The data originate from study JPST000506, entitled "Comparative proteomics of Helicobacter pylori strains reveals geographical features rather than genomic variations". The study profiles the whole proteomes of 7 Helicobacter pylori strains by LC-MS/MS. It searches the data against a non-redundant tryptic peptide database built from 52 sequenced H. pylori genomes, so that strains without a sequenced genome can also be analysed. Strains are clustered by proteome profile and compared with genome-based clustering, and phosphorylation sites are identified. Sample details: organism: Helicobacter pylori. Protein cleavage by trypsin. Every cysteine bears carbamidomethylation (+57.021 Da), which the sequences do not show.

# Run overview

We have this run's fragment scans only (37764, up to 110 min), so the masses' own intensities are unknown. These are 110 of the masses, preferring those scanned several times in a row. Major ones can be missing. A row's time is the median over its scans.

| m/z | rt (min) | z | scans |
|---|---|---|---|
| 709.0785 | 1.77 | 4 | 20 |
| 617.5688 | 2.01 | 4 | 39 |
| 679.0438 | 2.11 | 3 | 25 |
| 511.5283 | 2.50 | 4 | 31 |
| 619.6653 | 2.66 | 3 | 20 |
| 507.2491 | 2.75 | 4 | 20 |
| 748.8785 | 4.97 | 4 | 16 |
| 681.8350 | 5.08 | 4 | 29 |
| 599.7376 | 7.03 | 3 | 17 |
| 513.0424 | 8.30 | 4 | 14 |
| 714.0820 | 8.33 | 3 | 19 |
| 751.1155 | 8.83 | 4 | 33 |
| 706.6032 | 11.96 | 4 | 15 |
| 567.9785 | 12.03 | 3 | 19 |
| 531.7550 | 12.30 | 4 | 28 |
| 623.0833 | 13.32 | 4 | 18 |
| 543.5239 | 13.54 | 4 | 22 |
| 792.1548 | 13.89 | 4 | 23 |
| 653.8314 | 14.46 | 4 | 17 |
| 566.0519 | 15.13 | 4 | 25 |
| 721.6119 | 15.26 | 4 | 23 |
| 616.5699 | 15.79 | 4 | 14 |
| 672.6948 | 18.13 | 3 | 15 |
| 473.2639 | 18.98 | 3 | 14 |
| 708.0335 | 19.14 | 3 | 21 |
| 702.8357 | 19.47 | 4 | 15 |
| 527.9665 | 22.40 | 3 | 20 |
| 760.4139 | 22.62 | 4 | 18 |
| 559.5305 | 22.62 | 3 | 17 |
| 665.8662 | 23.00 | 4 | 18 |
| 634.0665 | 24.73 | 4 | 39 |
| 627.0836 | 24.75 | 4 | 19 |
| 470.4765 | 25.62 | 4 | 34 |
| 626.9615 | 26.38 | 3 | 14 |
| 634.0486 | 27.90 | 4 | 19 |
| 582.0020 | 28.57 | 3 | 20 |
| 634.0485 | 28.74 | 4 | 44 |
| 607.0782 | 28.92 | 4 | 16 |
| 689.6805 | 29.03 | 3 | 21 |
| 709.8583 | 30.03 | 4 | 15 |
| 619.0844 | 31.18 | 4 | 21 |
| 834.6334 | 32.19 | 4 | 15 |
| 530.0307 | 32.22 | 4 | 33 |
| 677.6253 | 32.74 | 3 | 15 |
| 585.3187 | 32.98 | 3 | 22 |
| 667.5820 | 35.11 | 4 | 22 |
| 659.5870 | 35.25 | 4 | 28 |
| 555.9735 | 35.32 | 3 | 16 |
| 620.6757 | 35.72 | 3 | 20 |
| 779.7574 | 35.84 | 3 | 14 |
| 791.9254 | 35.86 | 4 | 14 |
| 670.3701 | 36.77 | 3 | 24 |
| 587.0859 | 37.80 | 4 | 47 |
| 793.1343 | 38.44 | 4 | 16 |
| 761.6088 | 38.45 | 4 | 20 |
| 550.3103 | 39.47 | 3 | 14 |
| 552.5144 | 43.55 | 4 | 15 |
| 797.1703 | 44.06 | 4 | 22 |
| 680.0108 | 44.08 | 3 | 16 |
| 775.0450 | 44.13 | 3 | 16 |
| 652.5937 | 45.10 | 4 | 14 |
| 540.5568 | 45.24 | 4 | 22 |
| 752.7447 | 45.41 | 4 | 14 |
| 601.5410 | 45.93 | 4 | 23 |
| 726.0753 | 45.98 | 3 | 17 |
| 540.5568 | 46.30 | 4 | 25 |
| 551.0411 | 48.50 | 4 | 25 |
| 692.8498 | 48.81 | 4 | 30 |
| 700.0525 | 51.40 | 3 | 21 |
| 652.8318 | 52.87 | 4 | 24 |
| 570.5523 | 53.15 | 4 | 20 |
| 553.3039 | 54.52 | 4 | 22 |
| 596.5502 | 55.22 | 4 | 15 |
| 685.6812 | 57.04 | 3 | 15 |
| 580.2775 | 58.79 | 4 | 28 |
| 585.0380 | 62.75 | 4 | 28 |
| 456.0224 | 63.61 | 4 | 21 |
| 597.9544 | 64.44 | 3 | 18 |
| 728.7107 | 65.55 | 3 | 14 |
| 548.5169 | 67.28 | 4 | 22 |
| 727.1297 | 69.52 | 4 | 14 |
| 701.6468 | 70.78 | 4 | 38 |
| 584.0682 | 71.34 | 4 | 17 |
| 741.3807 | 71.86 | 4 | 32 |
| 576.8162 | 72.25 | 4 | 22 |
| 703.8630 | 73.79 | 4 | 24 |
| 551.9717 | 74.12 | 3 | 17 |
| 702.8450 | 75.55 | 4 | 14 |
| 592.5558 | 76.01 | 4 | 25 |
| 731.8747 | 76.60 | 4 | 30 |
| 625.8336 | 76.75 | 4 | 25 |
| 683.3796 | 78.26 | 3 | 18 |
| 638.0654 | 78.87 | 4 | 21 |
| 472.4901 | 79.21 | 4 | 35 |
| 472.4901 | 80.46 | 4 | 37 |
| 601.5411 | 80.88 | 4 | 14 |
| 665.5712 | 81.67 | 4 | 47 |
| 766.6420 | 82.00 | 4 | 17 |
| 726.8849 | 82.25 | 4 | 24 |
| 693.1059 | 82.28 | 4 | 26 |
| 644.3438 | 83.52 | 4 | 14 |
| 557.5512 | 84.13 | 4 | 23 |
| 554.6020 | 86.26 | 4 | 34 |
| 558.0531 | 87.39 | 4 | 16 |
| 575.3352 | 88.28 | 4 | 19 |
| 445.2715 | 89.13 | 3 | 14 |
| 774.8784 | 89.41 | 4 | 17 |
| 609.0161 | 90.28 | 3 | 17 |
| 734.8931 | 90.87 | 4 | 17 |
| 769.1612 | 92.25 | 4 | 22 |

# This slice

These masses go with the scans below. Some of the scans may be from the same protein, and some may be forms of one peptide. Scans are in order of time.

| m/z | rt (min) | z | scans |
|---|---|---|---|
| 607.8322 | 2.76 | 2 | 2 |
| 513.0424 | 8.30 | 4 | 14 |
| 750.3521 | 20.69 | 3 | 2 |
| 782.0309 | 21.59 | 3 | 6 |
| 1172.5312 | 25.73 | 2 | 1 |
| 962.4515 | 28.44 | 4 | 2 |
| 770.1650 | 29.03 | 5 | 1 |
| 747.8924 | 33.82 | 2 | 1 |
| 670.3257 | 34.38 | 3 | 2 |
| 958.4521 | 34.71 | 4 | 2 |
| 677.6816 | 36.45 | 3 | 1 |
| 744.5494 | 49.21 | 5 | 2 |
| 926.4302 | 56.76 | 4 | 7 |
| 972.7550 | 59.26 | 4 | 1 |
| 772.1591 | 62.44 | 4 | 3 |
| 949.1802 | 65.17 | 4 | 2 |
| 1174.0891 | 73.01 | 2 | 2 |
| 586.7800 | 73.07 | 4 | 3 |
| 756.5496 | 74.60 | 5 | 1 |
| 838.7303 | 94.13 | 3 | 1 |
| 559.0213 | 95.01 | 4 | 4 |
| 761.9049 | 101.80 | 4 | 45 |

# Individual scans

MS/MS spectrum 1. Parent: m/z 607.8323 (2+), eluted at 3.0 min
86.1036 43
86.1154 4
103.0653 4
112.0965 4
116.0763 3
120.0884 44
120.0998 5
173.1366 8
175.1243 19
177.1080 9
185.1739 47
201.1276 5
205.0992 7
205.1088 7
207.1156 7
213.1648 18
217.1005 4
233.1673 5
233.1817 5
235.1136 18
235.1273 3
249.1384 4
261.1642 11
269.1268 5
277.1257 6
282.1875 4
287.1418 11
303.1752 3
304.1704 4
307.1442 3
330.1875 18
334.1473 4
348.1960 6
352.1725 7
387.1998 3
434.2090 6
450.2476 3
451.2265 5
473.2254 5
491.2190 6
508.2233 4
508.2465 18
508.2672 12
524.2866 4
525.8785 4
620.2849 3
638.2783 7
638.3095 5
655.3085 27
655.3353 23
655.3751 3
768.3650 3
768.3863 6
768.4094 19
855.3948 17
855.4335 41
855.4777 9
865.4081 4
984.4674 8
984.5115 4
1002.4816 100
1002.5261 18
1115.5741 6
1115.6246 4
Fragment ions: y(8)+ 1002.4816, y(7)+ 855.4335, y(5)+ 655.3085, y(6)+ 768.4094, y(4)+ 508.2465, y(5)-NH3+ 638.2783, y(9)+ 1115.5741, y(3)-NH3+ 434.2090, y(4)-NH3+ 491.2190, y(3)+ 451.2265, y(8)-H2O+ 984.5115
Match: VLFSLFGFER
Probability: 0.99

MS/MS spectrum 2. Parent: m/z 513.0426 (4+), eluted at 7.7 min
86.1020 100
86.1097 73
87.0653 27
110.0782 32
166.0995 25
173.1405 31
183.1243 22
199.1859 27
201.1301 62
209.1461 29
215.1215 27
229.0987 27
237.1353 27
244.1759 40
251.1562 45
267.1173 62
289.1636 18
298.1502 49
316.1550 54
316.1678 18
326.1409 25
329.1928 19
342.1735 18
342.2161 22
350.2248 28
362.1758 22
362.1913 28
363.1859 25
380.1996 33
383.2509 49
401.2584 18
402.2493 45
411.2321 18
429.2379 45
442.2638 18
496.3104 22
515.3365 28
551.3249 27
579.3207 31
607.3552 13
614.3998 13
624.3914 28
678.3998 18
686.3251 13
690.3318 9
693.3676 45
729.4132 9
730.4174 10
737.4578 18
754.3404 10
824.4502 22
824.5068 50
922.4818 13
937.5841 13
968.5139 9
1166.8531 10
Fragment ions: b(3)+ 316.1550, y(7)+ 824.5068, y(3)+ 383.2509, b(4)+ 429.2379, y(5)+ 624.3914, y(6)+ 737.4578, b(4)-H2O+ 411.2321, y(5)-NH3+ 607.3552, y(8)+ 937.5841, y(17)++ 968.5139
Match: ISDILNDINNISLQLHVK
Probability: 0.90

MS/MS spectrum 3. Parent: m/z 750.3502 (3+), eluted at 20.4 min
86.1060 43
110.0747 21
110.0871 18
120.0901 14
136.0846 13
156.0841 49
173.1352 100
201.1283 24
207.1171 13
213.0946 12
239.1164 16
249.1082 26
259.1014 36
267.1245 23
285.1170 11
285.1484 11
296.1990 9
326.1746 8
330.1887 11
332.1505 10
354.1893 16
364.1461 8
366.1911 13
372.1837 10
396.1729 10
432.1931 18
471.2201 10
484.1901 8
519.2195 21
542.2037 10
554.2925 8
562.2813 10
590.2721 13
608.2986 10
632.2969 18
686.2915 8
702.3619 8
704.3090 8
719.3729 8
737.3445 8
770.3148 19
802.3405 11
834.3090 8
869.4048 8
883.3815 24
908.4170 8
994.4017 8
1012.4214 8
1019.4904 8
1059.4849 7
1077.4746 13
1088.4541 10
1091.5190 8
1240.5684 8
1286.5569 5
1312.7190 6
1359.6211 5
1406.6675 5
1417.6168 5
Fragment ions: y(4)+ 519.2195, y(3)+ 432.1931, y(5)+ 632.2969, y(2)+ 285.1170, b(5)-H2O+ 554.2925, y(8)-H2O+ 1019.4904
Match: SIEEIVHEM(ox)QEYILSFEH
Probability: 0.60

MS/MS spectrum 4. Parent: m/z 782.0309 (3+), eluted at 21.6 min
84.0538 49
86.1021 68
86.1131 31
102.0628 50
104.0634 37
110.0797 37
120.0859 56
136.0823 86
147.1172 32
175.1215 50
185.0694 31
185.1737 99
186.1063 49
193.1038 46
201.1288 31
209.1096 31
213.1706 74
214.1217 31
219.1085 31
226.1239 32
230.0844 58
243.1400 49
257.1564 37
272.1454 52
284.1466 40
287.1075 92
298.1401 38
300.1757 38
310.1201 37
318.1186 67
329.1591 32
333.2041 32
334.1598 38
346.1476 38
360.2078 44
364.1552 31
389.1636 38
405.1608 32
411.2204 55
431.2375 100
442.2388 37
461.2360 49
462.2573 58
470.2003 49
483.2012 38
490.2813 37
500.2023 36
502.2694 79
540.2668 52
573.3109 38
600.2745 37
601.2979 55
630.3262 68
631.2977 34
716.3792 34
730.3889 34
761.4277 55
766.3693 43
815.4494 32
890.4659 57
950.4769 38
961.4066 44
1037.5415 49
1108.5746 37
Fragment ions: y(4)+ 462.2573, y(8)+ 890.4659, y(7)+ 761.4277, b(6)+ 601.2979, y(9)+ 1037.5415, b(9)+ 961.4066, y(10)+ 1108.5746, y(3)+ 333.2041
Match: VLADMAMNDM(ox)QAFESVLESVK
Probability: 0.80
Not ruled out: VLADMAM(ox)NDMQAFESVLESVK, probability 0.05

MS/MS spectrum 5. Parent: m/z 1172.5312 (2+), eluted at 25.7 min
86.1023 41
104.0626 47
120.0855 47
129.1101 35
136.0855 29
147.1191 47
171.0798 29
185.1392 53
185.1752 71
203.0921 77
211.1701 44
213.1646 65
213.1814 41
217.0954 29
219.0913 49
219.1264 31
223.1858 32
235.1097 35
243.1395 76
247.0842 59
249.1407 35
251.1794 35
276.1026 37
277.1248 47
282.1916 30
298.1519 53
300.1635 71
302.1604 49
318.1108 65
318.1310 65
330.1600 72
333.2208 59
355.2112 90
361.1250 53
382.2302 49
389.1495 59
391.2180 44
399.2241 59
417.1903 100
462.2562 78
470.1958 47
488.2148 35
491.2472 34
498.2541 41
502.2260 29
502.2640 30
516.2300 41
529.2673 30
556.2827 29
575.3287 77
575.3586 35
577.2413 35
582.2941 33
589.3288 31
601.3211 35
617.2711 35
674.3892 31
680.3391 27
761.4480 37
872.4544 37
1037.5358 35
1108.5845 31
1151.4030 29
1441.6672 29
Fragment ions: y(4)+ 462.2562, y(5)+ 575.3287, b(4)+ 399.2241, y(7)+ 761.4480, y(9)+ 1037.5358, y(10)+ 1108.5845
Match: VLADMAMNDM(ox)QAFESVLESVK
Probability: 0.50
Not ruled out: VLADMAM(ox)NDMQAFESVLESVK, probability 0.35

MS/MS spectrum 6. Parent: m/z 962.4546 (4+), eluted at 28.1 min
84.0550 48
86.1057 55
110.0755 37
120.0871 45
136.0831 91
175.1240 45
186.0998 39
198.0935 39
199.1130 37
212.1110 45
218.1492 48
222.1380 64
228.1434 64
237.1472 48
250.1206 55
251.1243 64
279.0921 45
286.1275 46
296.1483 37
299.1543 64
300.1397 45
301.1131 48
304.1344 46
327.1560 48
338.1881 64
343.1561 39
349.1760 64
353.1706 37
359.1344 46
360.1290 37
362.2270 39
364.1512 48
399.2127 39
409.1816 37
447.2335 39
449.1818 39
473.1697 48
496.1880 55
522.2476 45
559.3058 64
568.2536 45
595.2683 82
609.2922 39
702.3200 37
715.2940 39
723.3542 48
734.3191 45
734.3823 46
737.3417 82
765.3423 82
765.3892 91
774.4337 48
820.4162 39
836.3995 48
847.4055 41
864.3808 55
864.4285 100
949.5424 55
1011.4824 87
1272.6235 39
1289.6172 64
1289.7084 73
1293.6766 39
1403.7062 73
Fragment ions: b(8)+ 864.4285, b(9)+ 1011.4824, b(7)+ 765.3423, y(11)+ 1403.7062, y(10)+ 1289.7084, y(7)+ 949.5424, y(18)+++ 723.3542, b(8)-NH3+ 847.4055
Match: IGVHDNEVFQTLYYEAMM(ox)TGQNPENLIEQYRK
Probability: 0.35
Not ruled out: IGVHDNEVFQTLYYEAM(ox)MTGQNPENLIEQYRK, probability 0.25

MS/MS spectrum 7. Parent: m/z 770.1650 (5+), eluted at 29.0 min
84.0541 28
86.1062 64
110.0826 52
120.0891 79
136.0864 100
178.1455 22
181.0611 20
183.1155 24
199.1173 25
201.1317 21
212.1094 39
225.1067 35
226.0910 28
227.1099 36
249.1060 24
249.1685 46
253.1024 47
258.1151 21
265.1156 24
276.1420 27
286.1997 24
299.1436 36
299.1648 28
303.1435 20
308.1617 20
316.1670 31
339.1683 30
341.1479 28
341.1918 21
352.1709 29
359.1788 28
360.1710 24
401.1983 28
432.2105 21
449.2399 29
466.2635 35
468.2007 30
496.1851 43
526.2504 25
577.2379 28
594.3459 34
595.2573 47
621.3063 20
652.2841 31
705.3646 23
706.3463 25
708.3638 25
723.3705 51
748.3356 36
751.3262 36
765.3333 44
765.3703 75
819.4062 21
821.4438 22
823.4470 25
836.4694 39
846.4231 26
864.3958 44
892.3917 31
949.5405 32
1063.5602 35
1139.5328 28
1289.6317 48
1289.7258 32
Fragment ions: y(5)+ 723.3705, b(7)+ 765.3333, y(6)+ 836.4694, b(7)-NH3+ 748.3356, y(7)-H2O++ 466.2635, y(4)+ 594.3459, y(7)+ 949.5405, y(3)-NH3+ 449.2399, b(10)+ 1139.5328, b(8)-H2O+ 846.4231, y(5)-NH3+ 706.3463, y(5)-H2O+ 705.3646
Match: IGVHDNEVFQTLYYEAMM(ox)TGQNPENLIEQYRK
Probability: 0.35
Not ruled out: IGVHDNEVFQTLYYEAM(ox)MTGQNPENLIEQYRK, probability 0.25

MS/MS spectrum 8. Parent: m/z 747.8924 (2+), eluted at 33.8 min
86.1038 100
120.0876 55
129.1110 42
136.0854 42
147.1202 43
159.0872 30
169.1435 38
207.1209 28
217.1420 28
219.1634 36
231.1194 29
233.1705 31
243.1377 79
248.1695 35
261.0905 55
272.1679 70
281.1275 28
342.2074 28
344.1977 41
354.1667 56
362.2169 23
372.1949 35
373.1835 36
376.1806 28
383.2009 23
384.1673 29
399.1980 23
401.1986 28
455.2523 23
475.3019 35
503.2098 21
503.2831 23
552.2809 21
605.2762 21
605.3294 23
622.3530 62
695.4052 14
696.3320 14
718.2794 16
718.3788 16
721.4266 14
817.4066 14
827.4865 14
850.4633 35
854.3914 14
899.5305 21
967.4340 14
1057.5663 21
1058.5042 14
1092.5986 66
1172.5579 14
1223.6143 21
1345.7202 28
Fragment ions: y(9)+ 1092.5986, y(5)+ 622.3530, y(3)-H2O+ 344.1977, y(7)+ 850.4633, y(5)-NH3+ 605.3294, y(10)+ 1223.6143, y(6)+ 721.4266
Match: SALMELEVFLNTK
Probability: 0.90

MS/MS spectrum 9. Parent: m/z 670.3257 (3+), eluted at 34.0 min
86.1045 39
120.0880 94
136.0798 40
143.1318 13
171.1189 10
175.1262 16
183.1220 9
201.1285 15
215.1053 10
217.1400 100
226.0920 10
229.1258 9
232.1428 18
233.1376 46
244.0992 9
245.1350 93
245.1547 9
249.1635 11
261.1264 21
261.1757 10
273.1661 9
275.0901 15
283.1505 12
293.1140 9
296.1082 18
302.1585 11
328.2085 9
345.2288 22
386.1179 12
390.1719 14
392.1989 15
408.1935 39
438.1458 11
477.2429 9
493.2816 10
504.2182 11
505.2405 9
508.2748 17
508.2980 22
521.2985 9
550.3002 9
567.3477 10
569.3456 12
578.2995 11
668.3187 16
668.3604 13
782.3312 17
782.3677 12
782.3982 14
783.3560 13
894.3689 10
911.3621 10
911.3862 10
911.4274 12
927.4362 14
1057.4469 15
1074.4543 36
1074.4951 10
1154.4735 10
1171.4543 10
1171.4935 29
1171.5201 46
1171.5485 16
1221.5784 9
Fragment ions: y(9)+ 1171.5201, y(8)+ 1074.4543, y(3)+ 345.2288, y(2)+ 232.1428, y(5)+ 668.3187, y(8)-NH3+ 1057.4469, y(14)-NH3++ 911.4274, y(6)+ 782.3677, y(7)+ 911.3862, y(7)-NH3+ 894.3689, y(9)-NH3+ 1154.4735
Match: GLFPFYIPYENCYLGR
Probability: 0.90

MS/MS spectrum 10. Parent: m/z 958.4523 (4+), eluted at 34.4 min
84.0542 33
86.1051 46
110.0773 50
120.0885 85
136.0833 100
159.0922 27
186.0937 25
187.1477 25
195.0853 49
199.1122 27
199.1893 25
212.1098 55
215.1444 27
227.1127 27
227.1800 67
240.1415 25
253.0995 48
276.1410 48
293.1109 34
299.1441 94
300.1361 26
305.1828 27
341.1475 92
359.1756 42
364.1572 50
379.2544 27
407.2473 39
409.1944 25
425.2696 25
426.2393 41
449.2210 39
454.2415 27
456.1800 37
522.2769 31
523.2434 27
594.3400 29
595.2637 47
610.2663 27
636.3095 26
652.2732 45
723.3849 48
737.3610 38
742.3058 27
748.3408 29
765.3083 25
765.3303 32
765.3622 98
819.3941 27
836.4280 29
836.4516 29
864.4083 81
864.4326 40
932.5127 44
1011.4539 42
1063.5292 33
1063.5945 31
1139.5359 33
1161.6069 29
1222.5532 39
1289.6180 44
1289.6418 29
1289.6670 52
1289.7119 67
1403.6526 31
Fragment ions: b(7)+ 765.3622, int(NPE) 341.1475, y(21)+++ 864.4083, y(10)+ 1289.6670, y(5)+ 723.3849, y(7)-NH3+ 932.5127, b(8)+ 864.4326, b(4)+ 407.2473, a(7)+ 737.3610, int(YYE) 456.1800, b(10)+ 1139.5359, b(5)+ 522.2769, y(8)+ 1063.5945, y(4)+ 594.3400, y(14)-H2O++ 836.4280, y(6)+ 836.4516, b(7)-NH3+ 748.3408, b(6)+ 636.3095
Match: IGVHDNEVFQTLYYEAMMTGQNPENLIEQYRK
Probability: 0.90

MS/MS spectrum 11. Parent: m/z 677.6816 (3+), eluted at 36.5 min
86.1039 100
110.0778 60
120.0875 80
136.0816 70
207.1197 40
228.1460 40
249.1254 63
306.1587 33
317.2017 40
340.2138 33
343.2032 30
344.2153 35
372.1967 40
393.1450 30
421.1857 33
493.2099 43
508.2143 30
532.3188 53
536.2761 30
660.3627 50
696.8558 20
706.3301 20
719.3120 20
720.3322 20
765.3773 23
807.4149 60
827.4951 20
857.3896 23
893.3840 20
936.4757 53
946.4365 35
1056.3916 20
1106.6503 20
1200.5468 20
Fragment ions: y(8)+ 936.4757, y(5)+ 532.3188, y(6)+ 660.3627
Match: MSFEFIGIGLEFQNTGIK
Probability: 0.60

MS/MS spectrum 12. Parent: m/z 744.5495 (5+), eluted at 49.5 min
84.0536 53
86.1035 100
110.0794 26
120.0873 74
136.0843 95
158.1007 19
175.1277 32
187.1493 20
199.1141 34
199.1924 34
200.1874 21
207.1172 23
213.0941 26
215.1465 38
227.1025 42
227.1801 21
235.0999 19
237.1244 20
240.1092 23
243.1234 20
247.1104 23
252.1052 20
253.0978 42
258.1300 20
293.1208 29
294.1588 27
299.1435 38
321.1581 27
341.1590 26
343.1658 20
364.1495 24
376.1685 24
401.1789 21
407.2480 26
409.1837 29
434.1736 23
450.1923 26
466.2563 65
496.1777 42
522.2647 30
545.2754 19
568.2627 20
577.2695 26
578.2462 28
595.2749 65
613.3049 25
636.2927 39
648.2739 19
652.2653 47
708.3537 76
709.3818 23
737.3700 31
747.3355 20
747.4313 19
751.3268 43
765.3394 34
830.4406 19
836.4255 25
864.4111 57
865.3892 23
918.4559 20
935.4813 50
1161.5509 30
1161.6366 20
Fragment ions: y(5)+ 708.3537, y(4)+ 595.2749, b(8)+ 864.4111, y(7)+ 935.4813, b(6)+ 636.2927, b(7)+ 765.3394, y(9)+ 1161.5509, b(5)+ 522.2647, y(4)-NH3+ 578.2462, y(2)-NH3+ 321.1581, y(4)-H2O+ 577.2695, b(7)-H2O+ 747.3355, y(7)-NH3+ 918.4559
Match: IGVHDNEVFQTLYYEAMM(ox)TGQNPENLIEQYR
Probability: 0.30
Not ruled out: IGVHDNEVFQTLYYEAM(ox)MTGQNPENLIEQYR, probability 0.30

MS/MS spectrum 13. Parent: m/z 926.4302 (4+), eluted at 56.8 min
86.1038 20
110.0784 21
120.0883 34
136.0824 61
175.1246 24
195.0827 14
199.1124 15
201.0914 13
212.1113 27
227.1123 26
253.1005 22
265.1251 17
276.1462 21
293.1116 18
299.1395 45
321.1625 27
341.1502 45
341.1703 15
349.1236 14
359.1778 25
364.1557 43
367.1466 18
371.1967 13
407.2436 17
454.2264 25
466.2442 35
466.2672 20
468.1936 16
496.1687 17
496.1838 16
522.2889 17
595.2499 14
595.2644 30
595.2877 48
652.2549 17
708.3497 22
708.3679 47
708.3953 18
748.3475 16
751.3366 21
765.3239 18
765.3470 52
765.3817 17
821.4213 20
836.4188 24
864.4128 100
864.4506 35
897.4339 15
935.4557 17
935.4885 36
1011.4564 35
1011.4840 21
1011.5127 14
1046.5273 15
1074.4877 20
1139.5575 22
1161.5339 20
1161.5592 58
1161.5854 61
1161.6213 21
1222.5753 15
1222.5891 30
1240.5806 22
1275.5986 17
Against scan 10, this peptide measures about 128.09 Da lighter. The peaks in common include that scan's b(4)+, b(7)+, b(8)+ and b(10)+. Shifted by that mass: that scan's y(4)+ to 466.2442 (y(3)+ here), y(5)+ to 595.2877 (y(4)+ here), y(6)+ to 708.3679 (y(5)+ here), y(8)+ to 935.4885 (y(7)+ here), y(10)+ to 1161.5854 (y(9)+ here).
Fragment ions: b(8)+ 864.4128, y(9)+ 1161.5854, b(7)+ 765.3470, y(4)+ 595.2877, y(5)+ 708.3679, y(7)+ 935.4885, y(3)+ 466.2442, b(11)-H2O+ 1222.5891, int(PENL) 454.2264, a(8)+ 836.4188, b(11)+ 1240.5806, b(10)+ 1139.5575, b(9)+ 1011.4840, b(4)+ 407.2436, y(8)-H2O+ 1046.5273
Match: IGVHDNEVFQTLYYEAMMTGQNPENLIEQYR
Probability: 0.90

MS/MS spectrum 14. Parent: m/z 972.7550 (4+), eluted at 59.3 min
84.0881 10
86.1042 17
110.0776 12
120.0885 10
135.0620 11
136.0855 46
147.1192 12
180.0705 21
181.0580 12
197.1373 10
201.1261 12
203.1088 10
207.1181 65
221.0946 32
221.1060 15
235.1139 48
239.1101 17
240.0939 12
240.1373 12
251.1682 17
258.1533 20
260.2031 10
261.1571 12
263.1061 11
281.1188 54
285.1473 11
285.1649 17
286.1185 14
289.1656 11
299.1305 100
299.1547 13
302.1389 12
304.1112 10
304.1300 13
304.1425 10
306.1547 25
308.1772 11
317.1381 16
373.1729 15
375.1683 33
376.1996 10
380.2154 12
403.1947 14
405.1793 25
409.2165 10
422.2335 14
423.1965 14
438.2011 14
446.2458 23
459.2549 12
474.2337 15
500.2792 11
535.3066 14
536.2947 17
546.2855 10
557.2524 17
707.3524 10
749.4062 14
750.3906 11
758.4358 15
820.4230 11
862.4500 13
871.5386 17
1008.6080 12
Fragment ions: b(8)++ 446.2458, y(2)+ 261.1571, b(7)+ 820.4230
Match: VHQILDNANSFVPKMQLHKALEELFSVYDFLNK
Probability: 0.60

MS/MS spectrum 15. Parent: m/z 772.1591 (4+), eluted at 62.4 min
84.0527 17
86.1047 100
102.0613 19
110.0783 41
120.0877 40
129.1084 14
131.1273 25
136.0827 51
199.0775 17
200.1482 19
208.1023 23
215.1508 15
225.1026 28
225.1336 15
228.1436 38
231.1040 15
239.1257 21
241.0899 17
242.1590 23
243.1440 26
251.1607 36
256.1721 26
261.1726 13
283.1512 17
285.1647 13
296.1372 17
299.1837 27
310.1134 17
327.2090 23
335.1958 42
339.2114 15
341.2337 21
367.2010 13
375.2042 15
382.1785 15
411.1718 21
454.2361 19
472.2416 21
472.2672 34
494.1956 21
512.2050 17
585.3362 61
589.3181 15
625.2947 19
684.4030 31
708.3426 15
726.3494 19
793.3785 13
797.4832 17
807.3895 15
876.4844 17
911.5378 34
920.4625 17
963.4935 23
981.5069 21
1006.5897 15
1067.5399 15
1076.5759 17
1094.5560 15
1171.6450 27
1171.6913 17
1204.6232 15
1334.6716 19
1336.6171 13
Fragment ions: y(5)+ 585.3362, y(3)+ 335.1958, y(8)+ 911.5378, y(6)+ 684.4030, y(4)-H2O+ 454.2361, y(7)+ 797.4832, y(10)+ 1171.6913, b(12)-H2O+ 1204.6232, y(9)-H2O+ 1006.5897
Match: IQGVVITHGTDTLEESAYFLNLVLHSTK
Probability: 0.60

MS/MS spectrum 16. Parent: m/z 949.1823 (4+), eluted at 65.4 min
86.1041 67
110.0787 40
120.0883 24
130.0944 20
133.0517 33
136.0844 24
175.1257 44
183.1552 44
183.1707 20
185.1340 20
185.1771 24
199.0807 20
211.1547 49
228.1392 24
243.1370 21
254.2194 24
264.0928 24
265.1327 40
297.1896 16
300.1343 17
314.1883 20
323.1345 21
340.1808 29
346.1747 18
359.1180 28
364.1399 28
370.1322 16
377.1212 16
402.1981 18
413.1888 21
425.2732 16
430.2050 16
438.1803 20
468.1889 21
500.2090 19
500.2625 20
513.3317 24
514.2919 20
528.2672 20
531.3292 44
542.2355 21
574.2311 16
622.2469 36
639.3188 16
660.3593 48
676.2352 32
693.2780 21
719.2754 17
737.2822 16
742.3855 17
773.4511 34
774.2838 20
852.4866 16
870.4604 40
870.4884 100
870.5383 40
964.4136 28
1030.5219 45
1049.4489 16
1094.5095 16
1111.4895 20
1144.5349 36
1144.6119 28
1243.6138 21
Fragment ions: y(8)+ 870.4884, y(6)+ 660.3593, y(9)+ 1030.5219, y(5)+ 531.3292, y(7)+ 773.4511, b(6)-NH3+ 676.2352, int(PIE) 340.1808, y(11)+ 1243.6138, y(3)-NH3+ 314.1883, y(5)-NH3+ 514.2919, int(CPIE) 500.2090, y(8)-H2O+ 852.4866
Match: TTDM(ox)NNMCMFDGYTHYLNLVLVNCPIELSGVR
Probability: 0.25
Not ruled out: TTDMNNM(ox)CMFDGYTHYLNLVLVNCPIELSGVR, probability 0.20; TTDMNNMCM(ox)FDGYTHYLNLVLVNCPIELSGVR, probability 0.15

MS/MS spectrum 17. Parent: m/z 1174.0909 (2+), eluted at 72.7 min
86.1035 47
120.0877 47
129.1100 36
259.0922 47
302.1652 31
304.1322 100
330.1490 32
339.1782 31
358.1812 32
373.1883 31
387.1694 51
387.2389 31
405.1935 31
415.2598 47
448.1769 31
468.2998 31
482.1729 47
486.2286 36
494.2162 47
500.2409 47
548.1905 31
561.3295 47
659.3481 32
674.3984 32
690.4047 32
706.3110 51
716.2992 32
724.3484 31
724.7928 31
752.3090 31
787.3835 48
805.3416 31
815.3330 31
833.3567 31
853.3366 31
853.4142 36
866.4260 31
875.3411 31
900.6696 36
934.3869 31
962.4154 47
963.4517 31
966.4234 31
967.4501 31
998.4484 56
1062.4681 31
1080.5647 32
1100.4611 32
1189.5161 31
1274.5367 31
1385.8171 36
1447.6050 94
Fragment ions: b(3)-H2O+ 304.1322, b(13)+ 1447.6050, b(4)+ 482.1729, b(8)+ 962.4154, y(13)+ 1385.8171, b(10)-H2O+ 1100.4611, b(7)+ 833.3567, b(11)+ 1189.5161
Match: SSFCITHEVGAEEILLGMLLK
Probability: 0.90

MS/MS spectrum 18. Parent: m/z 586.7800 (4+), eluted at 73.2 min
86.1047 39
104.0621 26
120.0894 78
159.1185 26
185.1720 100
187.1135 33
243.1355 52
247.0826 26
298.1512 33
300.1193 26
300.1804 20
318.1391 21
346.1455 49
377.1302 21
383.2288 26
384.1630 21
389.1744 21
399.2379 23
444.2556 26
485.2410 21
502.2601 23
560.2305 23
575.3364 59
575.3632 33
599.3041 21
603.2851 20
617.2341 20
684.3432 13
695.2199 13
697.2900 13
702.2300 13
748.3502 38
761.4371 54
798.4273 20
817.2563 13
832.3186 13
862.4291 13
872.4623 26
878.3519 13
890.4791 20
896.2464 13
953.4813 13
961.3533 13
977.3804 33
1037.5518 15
Fragment ions: y(5)+ 575.3364, y(7)+ 761.4371, y(8)-H2O+ 872.4623, y(8)+ 890.4791, y(9)+ 1037.5518, y(12)++ 684.3432
Match: VLADM(ox)AMNDMQAFESVLESVK
Probability: 0.40
Not ruled out: VLADMAM(ox)NDMQAFESVLESVK, probability 0.40; VLADMAMNDM(ox)QAFESVLESVK, probability 0.10

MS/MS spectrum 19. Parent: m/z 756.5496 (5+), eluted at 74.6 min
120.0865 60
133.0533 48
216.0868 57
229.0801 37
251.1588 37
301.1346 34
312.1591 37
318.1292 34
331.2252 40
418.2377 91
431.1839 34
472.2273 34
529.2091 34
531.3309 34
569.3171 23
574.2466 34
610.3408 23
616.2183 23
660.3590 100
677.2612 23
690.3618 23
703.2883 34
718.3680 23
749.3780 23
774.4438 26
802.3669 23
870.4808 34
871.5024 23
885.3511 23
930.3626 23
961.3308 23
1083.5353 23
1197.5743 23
Fragment ions: y(6)+ 660.3590, y(4)+ 418.2377, b(3)+ 318.1292, y(5)+ 531.3309, b(6)+ 677.2612
Match: TTDMNNMCMFDGYTHYLNLVLVNCPIELSGVR picked at isotope +1
Probability: 0.45
Not ruled out: TTDMNNMCMFDGYTHYLN(deam)LVLVNCPIELSGVR, probability 0.05; TTDMNNMCMFDGYTHYLNLVLVN(deam)CPIELSGVR, probability 0.05

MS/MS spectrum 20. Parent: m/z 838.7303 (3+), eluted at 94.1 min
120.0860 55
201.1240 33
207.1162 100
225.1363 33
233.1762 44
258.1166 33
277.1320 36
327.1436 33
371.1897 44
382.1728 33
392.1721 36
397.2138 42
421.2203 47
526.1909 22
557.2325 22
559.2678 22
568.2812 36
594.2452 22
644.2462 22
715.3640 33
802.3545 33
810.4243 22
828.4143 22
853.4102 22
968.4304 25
Fragment ions: a(2)+ 207.1162, int(LEQ) 371.1897, b(3)+ 382.1728, b(8)+ 968.4304, y(6)+ 828.4143, b(7)+ 853.4102
Match: AYFLEQTDSEIFELIFEEYK
Probability: 0.60

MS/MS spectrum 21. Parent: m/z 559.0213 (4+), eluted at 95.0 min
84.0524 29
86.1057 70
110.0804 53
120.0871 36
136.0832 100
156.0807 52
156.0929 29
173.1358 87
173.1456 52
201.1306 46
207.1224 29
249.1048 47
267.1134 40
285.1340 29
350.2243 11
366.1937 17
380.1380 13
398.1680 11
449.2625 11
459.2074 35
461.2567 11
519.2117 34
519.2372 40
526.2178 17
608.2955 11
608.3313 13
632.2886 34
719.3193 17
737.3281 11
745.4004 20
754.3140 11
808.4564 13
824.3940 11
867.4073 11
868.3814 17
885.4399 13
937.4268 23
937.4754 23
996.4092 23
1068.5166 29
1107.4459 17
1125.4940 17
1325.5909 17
Fragment ions: y(2)-H2O+ 267.1134, b(4)+ 459.2074, y(4)+ 519.2117, b(9)+ 1068.5166, b(8)+ 937.4754, y(6)+ 745.4004, b(11)+ 1325.5909
Match: SIEEIVHEMQEYILSFEH
Probability: 0.90

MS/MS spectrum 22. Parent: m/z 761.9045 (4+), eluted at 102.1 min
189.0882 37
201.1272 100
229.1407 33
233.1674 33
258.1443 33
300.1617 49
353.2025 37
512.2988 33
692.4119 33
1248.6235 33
Fragment ions: b(2)+ 201.1272, b(3)+ 258.1443, b(22)++ 1248.6235
Match: SLGNVLDAQKLAM(ox)EYGVEELRYFLLR picked at isotope +1
Probability: 0.20
Not ruled out: DIAVLTGGQVISEELGLTLENAEVEFLGK, probability 0.20

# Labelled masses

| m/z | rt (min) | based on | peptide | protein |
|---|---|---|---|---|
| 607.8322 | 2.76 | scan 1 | VLFSLFGFER | thrC |
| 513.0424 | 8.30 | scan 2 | ISDILNDINNISLQLHVK | glyA |
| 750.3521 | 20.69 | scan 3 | SIEEIVHEM(ox)QEYILSFEH (uncertain) | adk, if the peptide is right |
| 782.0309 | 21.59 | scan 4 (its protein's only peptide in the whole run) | VLADMAMNDM(ox)QAFESVLESVK (site uncertain) | rplT (rests on one peptide) |
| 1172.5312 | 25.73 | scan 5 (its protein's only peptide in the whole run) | VLADMAMNDM(ox)QAFESVLESVK (site uncertain) | rplT (rests on one peptide) |
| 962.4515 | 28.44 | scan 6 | IGVHDNEVFQTLYYEAMM(ox)TGQNPENLIEQYRK (only a guess) | tig, if the peptide is right |
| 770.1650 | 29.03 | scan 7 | IGVHDNEVFQTLYYEAMM(ox)TGQNPENLIEQYRK (only a guess) | tig, if the peptide is right |
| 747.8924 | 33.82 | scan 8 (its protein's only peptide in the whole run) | SALMELEVFLNTK | Ribosomal RNA small subunit methyltransferase E (A0AAW9KWB5) (rests on one peptide) |
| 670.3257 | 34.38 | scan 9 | GLFPFYIPYENCYLGR | Valyl-tRNA synthetase (A0AB37V114) |
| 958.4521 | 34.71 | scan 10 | IGVHDNEVFQTLYYEAMMTGQNPENLIEQYRK | tig |
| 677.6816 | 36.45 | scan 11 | MSFEFIGIGLEFQNTGIK (uncertain) | gmd, if the peptide is right |
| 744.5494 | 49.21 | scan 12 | IGVHDNEVFQTLYYEAMM(ox)TGQNPENLIEQYR (only a guess) | tig, if the peptide is right |
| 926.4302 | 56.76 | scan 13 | IGVHDNEVFQTLYYEAMMTGQNPENLIEQYR | tig |
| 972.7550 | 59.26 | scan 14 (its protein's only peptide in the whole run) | VHQILDNANSFVPKMQLHKALEELFSVYDFLNK (uncertain) | metG, if the peptide is right (rests on one peptide) |
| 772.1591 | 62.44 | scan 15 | IQGVVITHGTDTLEESAYFLNLVLHSTK (uncertain) | ansA, if the peptide is right |
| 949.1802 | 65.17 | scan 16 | TTDM(ox)NNMCMFDGYTHYLNLVLVNCPIELSGVR (only a guess) | Urease accessory protein UreD (A0A7K1NZ25), if the peptide is right |
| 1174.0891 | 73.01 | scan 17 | SSFCITHEVGAEEILLGMLLK | NADH-quinone oxidoreductase subunit G (A0ABD6HSG3) |
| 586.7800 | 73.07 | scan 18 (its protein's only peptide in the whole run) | VLADM(ox)AMNDMQAFESVLESVK (site uncertain) | rplT (rests on one peptide) |
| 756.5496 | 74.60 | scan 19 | TTDMNNMCMFDGYTHYLNLVLVNCPIELSGVR picked at isotope +1 (only a guess) | Urease accessory protein UreD (A0A7K1NZ25), if the peptide is right |
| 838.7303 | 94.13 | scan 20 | AYFLEQTDSEIFELIFEEYK (uncertain) | glyA, if the peptide is right |
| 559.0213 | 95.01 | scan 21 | SIEEIVHEMQEYILSFEH | adk |
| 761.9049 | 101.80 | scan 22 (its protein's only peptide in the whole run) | SLGNVLDAQKLAM(ox)EYGVEELRYFLLR picked at isotope +1 (only a guess) | metG, if the peptide is right (rests on one peptide) |

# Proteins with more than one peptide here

- Scans 10 and 13: 2 peptides of Trigger factor (tig, P56420). These scans cover residues 374-405 of its 451 residues. Scans 6, 7 and 12 may belong here too.